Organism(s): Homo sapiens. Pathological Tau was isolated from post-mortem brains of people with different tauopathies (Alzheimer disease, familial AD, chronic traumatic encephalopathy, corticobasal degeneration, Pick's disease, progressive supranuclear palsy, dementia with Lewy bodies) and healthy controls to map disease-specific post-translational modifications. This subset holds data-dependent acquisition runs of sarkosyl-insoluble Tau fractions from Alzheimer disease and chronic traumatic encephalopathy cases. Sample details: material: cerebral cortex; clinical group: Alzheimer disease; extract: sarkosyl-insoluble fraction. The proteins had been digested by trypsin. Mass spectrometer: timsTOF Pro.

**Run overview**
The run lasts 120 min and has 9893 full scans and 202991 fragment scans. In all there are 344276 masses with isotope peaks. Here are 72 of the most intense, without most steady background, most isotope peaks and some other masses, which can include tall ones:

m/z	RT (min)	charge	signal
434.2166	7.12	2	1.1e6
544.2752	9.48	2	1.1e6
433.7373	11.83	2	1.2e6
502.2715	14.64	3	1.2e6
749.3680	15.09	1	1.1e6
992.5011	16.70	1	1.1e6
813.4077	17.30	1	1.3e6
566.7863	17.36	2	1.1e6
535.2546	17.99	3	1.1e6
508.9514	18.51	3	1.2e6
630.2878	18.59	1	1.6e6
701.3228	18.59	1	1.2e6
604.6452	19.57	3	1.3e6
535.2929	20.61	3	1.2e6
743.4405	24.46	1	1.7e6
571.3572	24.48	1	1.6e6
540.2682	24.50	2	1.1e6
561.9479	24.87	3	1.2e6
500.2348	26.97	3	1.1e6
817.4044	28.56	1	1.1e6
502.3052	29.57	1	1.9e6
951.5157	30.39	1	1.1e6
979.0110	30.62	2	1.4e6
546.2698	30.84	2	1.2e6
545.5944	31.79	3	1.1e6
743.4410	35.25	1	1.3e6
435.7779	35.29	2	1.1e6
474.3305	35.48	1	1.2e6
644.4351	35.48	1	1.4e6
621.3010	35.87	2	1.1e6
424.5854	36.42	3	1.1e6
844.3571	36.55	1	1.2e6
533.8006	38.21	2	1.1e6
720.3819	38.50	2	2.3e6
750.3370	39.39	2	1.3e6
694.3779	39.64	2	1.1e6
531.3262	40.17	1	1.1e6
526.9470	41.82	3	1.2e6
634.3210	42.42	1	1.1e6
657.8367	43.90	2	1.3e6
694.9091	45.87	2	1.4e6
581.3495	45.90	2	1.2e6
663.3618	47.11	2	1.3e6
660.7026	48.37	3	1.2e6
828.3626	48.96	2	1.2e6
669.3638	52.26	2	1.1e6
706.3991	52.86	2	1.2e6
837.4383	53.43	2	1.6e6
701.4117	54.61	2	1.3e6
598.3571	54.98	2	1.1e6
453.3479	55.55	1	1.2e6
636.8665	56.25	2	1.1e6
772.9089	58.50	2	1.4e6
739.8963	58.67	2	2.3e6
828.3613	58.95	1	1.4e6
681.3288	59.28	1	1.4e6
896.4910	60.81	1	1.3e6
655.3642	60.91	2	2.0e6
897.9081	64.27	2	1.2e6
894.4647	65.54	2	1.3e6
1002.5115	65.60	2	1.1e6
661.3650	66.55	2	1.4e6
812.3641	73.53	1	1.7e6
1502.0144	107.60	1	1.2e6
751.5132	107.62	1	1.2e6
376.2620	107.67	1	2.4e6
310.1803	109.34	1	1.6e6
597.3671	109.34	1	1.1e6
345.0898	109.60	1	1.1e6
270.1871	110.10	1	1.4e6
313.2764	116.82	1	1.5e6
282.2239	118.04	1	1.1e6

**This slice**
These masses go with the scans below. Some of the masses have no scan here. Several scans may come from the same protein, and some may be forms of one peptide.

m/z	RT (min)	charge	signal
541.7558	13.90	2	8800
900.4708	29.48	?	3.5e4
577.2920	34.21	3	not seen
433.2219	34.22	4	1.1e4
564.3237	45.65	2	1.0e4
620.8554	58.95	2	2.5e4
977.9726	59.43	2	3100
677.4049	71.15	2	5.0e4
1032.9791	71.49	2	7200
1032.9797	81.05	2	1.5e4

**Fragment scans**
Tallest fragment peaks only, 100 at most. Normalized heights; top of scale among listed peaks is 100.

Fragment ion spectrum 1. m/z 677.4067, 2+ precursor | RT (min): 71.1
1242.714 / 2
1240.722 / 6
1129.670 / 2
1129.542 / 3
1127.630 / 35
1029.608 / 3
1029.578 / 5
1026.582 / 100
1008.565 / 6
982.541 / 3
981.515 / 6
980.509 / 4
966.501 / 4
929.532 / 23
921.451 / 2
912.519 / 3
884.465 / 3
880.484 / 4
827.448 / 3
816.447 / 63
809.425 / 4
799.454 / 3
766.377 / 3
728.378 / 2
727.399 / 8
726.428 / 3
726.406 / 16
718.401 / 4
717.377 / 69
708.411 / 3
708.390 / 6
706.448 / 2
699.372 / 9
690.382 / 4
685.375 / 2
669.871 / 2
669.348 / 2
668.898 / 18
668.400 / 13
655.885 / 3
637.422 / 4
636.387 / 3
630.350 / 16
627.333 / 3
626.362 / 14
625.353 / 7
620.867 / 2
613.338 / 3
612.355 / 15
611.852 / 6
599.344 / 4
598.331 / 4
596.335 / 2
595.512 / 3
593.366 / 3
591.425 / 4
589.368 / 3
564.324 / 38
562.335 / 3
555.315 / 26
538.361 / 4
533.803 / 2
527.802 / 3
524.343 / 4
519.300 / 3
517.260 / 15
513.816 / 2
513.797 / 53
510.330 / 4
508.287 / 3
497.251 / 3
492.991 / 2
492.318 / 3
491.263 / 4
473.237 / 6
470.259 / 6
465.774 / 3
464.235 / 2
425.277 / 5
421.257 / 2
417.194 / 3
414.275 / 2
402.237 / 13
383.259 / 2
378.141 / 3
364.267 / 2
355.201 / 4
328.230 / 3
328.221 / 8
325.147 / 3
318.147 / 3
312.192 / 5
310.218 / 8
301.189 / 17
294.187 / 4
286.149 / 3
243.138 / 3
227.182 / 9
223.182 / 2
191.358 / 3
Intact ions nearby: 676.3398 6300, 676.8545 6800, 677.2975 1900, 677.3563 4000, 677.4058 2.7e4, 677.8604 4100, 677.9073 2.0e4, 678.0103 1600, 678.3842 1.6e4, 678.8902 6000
Leading candidate: ILTPLVSLDTPGK (prob. 0.99)
What each peak is:
- 1026.582: y10
- 717.377: y7
- 816.447: y8
- 513.797: y10²⁺
- 564.324: y11²⁺
- 1127.630: y11
- 555.315: y11-H2O²⁺
- 929.532: y9
- 668.898: p-NH3²⁺
- 301.189: y3
- 630.350: y6
- 612.355: y12-NH3²⁺
- 517.260: y5
- 668.400: p-H2O²⁺
- 402.237: y4
- 699.372: y7-H2O
- 310.218: b3-H2O
- 328.221: b3
- 625.353: internal-PLVSLD
- 1240.722: y12
- 1008.565: y10-H2O
- 611.852: y12-H2O²⁺
- 312.192: internal-LTP
- 425.277: b4
- 510.330: internal-PLVSL
- 637.422: b6
- 538.361: b5
- 912.519: y9-NH3
- 620.867: y12²⁺
- 706.448: b7-H2O

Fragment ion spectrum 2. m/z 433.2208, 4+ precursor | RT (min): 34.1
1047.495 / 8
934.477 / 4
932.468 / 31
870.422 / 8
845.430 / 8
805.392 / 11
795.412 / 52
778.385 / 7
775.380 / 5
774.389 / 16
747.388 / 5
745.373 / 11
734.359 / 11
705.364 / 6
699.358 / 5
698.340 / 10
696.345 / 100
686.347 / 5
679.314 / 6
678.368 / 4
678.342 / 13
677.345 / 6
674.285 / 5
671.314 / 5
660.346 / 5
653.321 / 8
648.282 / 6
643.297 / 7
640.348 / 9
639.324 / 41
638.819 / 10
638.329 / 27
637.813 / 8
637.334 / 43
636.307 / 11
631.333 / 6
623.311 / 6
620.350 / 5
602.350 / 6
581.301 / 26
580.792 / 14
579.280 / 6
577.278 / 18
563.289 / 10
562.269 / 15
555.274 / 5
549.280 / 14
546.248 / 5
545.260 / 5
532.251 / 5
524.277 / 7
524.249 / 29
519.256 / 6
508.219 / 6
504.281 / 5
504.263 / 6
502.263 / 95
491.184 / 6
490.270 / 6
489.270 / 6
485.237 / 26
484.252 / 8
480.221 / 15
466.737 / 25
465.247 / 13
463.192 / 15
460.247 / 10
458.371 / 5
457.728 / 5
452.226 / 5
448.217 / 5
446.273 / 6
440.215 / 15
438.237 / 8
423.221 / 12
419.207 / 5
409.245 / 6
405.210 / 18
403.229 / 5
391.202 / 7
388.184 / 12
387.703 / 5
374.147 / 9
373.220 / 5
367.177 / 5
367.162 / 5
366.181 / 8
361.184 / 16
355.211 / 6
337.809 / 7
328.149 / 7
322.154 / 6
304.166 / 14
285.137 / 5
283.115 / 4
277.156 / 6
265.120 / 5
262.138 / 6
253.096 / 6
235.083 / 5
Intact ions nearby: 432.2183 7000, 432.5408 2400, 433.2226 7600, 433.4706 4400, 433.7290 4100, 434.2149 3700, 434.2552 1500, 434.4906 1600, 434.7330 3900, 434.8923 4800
Leading candidate: AC[Propionamide]LPNLDHVGHPTER (prob. 0.99)
What each peak is:
- 696.345: y6
- 502.263: y4
- 795.412: y7
- 639.324: y5
- 932.468: y8
- 524.249: y9²⁺
- 485.237: y4-NH3
- 466.737: y8²⁺
- 405.210: y3
- 577.278: internal-PNLDH
- 440.215: internal-PNLD
- 480.221: internal-NLDH
- 580.792: y10²⁺
- 304.166: y2
- 465.247: internal-LDHV
- 678.342: y6-H2O
- 388.184: y3-NH3
- 734.359: y13-NH3²⁺
- 1047.495: y9
- 484.252: y4-H2O
- 637.813: y11²⁺
- 328.149: internal-PTE
- 778.385: b14²⁺
- 679.314: y6-NH3
- 253.096: internal-DH
- 519.256: b14³⁺
- 677.345: y12-H2O²⁺
- 686.347: y12²⁺
- 457.728: y8-H2O²⁺

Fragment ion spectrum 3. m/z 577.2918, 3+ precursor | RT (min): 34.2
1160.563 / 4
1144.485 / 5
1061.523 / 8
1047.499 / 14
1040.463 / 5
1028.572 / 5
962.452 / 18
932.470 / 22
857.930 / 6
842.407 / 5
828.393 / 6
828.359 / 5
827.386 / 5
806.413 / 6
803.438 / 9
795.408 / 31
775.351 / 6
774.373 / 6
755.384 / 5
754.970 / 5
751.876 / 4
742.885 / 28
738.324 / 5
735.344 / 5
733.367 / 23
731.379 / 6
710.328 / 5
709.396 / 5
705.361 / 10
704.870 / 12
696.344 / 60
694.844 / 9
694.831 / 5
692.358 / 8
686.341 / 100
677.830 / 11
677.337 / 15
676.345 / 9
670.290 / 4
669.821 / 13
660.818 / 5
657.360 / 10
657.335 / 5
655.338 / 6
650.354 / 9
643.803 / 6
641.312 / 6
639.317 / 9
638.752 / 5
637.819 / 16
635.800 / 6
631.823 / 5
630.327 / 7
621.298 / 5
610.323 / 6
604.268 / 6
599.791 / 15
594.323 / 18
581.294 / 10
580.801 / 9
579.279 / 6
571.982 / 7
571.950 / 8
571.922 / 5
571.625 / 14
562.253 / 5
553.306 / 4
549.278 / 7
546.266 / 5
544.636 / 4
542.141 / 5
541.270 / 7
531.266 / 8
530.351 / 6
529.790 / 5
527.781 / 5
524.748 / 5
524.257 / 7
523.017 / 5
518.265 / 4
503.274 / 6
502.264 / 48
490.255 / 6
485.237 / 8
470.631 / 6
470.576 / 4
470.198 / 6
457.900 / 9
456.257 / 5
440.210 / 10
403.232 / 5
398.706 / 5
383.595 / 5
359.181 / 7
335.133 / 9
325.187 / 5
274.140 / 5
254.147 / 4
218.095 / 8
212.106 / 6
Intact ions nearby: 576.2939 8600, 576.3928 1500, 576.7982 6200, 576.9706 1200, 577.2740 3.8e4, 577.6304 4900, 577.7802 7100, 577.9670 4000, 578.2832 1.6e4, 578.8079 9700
The same neutral mass as scan 2, at another charge and at about the same time. The peaks in common include scan 2's y6, y7, y8, y9, y9²⁺, y10²⁺, y11²⁺ and y12²⁺.
Leading candidate: AC[Propionamide]LPNLDHVGHPTER (prob. 0.99)
What each peak is:
- 686.341: y12²⁺
- 696.344: y6
- 502.264: y4
- 795.408: y7
- 742.885: y13²⁺
- 932.470: y8
- 637.819: y11²⁺
- 677.337: y12-H2O²⁺
- 1047.499: y9
- 677.830: y12-NH3²⁺
- 676.345: internal-PNLDHV
- 457.900: y12³⁺
- 639.317: y5
- 580.801: y10²⁺
- 485.237: y4-NH3
- 218.095: a2
- 524.257: y9²⁺
- 359.181: b3
- 546.266: b10²⁺
- 325.187: internal-LPN
- 621.298: y5-H2O
- 1160.563: y10

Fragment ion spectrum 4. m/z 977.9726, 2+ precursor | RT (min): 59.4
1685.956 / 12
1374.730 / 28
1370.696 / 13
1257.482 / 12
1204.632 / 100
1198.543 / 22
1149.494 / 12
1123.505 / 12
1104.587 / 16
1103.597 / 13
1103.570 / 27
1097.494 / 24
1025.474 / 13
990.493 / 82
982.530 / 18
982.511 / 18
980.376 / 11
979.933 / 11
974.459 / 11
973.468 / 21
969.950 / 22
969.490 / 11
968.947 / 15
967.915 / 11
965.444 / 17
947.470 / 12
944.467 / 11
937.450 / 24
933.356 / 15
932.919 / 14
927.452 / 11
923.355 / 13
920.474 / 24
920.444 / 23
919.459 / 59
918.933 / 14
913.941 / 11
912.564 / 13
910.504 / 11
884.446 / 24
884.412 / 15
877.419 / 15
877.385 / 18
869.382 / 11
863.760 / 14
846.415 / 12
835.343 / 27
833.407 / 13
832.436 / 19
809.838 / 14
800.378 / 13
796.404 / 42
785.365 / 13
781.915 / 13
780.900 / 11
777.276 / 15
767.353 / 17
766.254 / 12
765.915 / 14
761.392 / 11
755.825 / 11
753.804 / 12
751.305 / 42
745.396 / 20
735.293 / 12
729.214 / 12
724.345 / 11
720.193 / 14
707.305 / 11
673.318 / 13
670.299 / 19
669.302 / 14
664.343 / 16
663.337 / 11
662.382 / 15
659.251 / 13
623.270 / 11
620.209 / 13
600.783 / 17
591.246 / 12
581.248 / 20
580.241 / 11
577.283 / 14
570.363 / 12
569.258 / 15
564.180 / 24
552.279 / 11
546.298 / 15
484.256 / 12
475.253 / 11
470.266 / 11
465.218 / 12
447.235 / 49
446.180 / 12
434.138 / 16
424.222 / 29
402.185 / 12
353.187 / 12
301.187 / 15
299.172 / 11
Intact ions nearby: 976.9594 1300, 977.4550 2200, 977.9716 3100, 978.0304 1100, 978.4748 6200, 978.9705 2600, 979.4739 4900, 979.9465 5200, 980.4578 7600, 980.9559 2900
Leading candidate: GNDFM[Oxidation]GITLASSQAVSNAR (prob. 0.99)
What each peak is:
- 1204.632: y12
- 990.493: y10
- 919.459: y9
- 447.235: y4
- 751.305: b7
- 1374.730: y14
- 835.343: b8-NH3
- 1103.570: y11
- 564.180: b5-NH3
- 937.450: a9
- 973.468: y10-NH3
- 745.396: y7
- 832.436: y8
- 965.444: b9
- 968.947: p-H2O²⁺
- 546.298: y5
- 620.209: b6-H2O
- 1123.505: b11
- 465.218: internal-FM[Oxidation]GI
- 761.392: y15²⁺
- 299.172: internal-QAV

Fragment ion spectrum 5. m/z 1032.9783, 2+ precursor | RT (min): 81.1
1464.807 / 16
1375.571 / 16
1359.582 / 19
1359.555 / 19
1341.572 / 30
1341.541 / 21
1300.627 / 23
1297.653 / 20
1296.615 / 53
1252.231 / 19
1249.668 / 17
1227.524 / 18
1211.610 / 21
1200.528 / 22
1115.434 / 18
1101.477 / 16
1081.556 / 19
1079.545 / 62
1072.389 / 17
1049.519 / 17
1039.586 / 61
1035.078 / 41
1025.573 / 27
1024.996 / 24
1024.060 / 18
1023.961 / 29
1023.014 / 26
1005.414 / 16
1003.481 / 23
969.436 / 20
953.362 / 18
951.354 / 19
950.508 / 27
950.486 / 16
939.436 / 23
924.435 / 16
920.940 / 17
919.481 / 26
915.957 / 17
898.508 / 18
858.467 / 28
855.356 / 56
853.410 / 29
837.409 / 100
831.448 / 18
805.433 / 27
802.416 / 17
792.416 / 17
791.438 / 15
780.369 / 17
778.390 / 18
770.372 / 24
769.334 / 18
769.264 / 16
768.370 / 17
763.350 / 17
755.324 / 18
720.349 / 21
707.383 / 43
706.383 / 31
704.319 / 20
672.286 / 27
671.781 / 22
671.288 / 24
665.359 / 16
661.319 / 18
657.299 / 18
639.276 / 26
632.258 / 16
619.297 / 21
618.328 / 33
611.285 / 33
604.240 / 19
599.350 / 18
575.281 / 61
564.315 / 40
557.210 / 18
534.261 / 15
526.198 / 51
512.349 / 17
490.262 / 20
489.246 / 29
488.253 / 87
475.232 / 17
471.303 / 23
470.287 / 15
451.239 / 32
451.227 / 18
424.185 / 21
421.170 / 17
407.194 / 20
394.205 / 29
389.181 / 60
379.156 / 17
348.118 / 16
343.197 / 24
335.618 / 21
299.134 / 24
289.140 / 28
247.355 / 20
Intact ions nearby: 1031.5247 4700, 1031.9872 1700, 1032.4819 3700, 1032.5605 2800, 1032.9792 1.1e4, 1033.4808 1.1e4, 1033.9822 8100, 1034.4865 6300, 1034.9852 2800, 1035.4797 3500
Leading candidate: M[Oxidation]SQYLESMQIGDTIEFR isolated at M+1 (prob. 0.85)
What each peak is:
- 837.409: y7
- 575.281: b5-CH4SO
- 855.356: b7
- 1296.615: y11
- 526.198: b4
- 564.315: y4
- 611.285: a5
- 1023.961: p-NH3²⁺
- 639.276: b5
- 299.134: b3-CH4SO
- 704.319: y12-H2O²⁺
- 1227.524: b10
- 451.227: y3
- 763.350: y6-NH3
- 950.486: y8
- 665.359: y5

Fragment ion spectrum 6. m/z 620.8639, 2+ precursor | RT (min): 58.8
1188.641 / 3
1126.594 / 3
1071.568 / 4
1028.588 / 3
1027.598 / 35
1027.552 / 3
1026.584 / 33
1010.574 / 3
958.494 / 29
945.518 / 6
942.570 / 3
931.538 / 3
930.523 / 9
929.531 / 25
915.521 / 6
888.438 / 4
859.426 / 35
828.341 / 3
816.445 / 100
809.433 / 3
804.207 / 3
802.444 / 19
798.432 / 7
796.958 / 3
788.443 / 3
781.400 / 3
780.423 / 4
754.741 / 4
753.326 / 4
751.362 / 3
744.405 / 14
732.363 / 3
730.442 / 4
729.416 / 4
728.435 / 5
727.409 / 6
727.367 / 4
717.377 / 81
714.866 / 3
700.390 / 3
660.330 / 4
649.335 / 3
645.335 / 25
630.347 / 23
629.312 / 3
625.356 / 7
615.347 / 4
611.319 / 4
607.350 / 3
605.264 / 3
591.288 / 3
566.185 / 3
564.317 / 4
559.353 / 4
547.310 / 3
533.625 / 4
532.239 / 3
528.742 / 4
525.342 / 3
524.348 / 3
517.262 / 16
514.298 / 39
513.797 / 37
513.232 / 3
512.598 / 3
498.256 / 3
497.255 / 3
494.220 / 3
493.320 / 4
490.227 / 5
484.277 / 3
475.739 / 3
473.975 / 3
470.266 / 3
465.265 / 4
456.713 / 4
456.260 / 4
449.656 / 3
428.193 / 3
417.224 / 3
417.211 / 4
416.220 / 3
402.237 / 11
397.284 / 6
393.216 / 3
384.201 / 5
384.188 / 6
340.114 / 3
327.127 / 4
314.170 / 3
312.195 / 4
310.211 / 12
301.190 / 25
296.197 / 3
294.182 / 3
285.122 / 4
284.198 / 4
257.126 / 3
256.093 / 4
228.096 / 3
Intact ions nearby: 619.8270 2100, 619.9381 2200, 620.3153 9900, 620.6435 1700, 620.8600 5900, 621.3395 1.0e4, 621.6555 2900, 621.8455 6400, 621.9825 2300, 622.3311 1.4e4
Relative to scan 1, the neutral mass is about 113.09 Da lighter. The peaks in common include that scan's y5, y6, y7, y8, y9, y10, y10²⁺ and y11²⁺. Moved by the same mass: that scan's b4 to 312.195 (b3 here), b6 to 524.348 (b5 here).
Leading candidate: LTPLVSLDTPGK (prob. 0.99)
What each peak is:
- 816.445: y8
- 717.377: y7
- 514.298: y10²⁺ isotope
- 513.797: y10²⁺
- 1026.584: y10
- 929.531: y9
- 301.190: y3
- 630.347: y6
- 517.262: y5
- 310.211: internal-PLV
- 402.237: y4
- 625.356: internal-PLVSLD
- 798.432: y8-H2O
- 312.195: b3
- 564.317: y11²⁺
- 456.260: y9-H2O²⁺
- 284.198: a3
- 465.265: y9²⁺
- 294.182: b3-H2O
- 524.348: b5

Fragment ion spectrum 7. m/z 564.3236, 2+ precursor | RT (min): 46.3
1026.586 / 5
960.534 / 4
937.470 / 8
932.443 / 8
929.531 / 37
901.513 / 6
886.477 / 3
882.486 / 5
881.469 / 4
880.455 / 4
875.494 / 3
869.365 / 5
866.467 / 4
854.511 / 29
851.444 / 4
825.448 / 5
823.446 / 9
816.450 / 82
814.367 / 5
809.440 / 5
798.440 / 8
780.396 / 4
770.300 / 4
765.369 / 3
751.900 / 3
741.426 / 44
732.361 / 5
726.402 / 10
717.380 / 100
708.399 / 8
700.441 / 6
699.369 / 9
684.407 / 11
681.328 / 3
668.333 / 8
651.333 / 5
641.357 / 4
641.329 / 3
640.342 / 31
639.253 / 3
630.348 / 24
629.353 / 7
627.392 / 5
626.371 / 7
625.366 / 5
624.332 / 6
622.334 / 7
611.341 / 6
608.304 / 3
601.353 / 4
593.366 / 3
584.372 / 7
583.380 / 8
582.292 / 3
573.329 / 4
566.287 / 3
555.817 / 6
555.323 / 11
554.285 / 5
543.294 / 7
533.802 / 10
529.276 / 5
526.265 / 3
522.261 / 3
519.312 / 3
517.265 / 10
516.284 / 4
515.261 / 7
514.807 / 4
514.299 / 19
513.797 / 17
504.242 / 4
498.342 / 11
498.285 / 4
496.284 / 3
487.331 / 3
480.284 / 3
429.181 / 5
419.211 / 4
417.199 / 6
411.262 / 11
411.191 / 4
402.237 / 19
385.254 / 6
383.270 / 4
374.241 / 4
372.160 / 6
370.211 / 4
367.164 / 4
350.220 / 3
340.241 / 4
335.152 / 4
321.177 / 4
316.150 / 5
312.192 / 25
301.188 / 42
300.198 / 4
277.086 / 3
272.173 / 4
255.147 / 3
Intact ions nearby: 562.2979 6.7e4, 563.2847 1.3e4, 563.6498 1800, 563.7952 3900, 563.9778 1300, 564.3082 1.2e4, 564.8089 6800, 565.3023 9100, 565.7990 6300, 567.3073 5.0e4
Compared with scan 6, the neutral mass is about 113.08 Da lighter. Shared peaks include that scan's y4, y5, y6, y7, y8, y9, y10 and y10²⁺. Shifted by that mass: scan 6's b5 to 411.262 (b4 here).
Leading candidate: TPLVSLDTPGK (prob. 0.99)
What each peak is:
- 717.380: y7
- 816.450: y8
- 301.188: y3
- 929.531: y9
- 312.192: b3
- 630.348: y6
- 514.299: y10²⁺ isotope
- 402.237: y4
- 513.797: y10²⁺
- 411.262: b4
- 726.402: b7
- 517.265: y5
- 699.369: y7-H2O
- 798.440: y8-H2O
- 708.399: b7-H2O
- 417.199: internal-SLDT
- 1026.586: y10
- 809.440: b8-H2O
- 316.150: internal-SLD
- 383.270: a4
- 593.366: b6-H2O
- 480.284: b5-H2O

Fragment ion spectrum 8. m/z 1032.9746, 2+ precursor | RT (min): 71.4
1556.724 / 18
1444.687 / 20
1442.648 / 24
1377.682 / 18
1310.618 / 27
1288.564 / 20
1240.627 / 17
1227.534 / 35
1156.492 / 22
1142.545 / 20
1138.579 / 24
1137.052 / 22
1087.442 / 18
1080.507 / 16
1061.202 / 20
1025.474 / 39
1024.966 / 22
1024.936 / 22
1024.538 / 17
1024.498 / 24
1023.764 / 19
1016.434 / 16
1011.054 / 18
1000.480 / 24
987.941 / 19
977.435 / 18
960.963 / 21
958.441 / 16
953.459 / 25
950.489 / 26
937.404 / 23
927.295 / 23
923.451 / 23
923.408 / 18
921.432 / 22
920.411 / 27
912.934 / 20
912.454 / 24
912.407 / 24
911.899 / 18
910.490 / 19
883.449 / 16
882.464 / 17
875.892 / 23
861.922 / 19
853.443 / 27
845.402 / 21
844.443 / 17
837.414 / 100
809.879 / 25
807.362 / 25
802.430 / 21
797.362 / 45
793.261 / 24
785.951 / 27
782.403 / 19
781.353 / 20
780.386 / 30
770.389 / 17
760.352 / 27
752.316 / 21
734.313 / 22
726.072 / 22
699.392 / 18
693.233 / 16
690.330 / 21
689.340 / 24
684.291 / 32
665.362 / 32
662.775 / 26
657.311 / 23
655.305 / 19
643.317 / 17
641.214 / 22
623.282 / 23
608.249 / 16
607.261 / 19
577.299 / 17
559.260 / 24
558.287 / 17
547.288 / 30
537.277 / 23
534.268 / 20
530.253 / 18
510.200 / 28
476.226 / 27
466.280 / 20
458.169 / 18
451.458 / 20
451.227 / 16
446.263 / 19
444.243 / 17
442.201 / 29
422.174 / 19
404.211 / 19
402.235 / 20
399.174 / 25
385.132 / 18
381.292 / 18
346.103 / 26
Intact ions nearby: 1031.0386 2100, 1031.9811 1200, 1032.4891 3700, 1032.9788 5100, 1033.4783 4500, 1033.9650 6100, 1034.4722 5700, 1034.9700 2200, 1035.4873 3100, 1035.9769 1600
Leading candidate: MSQYLESM[Oxidation]Q[Deamidated]IGDTIEFR (prob. 0.85); MSQYLESM[Oxidation]QIGDTIEFR isolated at M+1 (prob. 0.10)
What each peak is for the leading candidate:
- 837.414: y7
- 665.362: y5
- 780.386: y6
- 547.288: y4-NH3
- 510.200: b4
- 950.489: y8
- 1442.648: y12
- 623.282: b5
- 657.311: y11²⁺
- 734.313: b6-H2O
- 752.316: b6
- 451.227: y3
- 958.441: y16-H2O²⁺

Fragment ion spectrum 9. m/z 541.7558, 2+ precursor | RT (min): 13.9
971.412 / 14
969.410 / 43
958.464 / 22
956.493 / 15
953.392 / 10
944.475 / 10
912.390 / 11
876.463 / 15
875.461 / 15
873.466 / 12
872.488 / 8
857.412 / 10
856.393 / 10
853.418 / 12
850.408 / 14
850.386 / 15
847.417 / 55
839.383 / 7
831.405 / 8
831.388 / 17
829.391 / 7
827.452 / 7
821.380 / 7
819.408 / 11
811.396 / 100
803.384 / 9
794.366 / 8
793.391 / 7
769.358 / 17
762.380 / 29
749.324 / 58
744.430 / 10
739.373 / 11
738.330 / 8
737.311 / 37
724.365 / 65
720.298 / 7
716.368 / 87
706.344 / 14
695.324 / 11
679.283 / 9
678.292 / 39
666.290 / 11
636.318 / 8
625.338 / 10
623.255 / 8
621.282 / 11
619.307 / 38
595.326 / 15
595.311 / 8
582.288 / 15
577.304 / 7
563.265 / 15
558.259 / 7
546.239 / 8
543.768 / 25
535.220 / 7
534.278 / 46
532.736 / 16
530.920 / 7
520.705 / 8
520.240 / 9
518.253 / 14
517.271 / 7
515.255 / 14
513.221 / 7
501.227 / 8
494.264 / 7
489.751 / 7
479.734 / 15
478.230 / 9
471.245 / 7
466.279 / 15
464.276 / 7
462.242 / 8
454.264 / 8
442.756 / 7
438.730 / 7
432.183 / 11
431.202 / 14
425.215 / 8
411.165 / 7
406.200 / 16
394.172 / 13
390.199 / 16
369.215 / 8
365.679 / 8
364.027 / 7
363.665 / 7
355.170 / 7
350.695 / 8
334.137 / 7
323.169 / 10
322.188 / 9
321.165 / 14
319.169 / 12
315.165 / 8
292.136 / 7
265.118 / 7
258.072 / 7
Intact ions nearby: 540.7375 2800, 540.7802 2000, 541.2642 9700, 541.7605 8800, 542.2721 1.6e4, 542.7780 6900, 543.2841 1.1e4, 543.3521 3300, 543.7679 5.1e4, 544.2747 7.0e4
Leading candidate: LGYADNQC[Propionamide]K (prob. 0.90)
What each peak is:
- 749.324: y6
- 969.410: y8
- 678.292: y5
- 532.736: p-H2O²⁺
- 563.265: y4
- 321.165: y2
- 912.390: y7
- 432.183: y3-NH3
- 520.240: b5
- 546.239: y4-NH3

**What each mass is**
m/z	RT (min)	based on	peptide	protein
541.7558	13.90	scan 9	LGYADNQC[Propionamide]K	GLOD4
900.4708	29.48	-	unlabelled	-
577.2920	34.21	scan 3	AC[Propionamide]LPNLDHVGHPTER	CYB5R3
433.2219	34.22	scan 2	AC[Propionamide]LPNLDHVGHPTER	CYB5R3
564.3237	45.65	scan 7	TPLVSLDTPGK	GLOD4
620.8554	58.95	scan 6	LTPLVSLDTPGK	GLOD4
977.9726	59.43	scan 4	GNDFM[Oxidation]GITLASSQAVSNAR	GLOD4
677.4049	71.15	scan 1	ILTPLVSLDTPGK	GLOD4
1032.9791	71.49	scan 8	MSQYLESM[Oxidation]Q[Deamidated]IGDTIEFR	CYB5R3
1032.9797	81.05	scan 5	M[Oxidation]SQYLESMQIGDTIEFR isolated at M+1	CYB5R3

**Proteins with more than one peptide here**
- Scans 1, 4, 6, 7 and 9: 5 peptides of Glyoxalase domain-containing protein 4 (GLOD4, Q9HC38). These scans cover residues 98-116, 190-198 and 240-252 of its 313 residues.
- Scans 2, 3, 5 and 8: 2 peptides of NADH-cytochrome b5 reductase 3 (CYB5R3, P00387). These scans cover residues 127-143 and 283-297 of its 301 residues.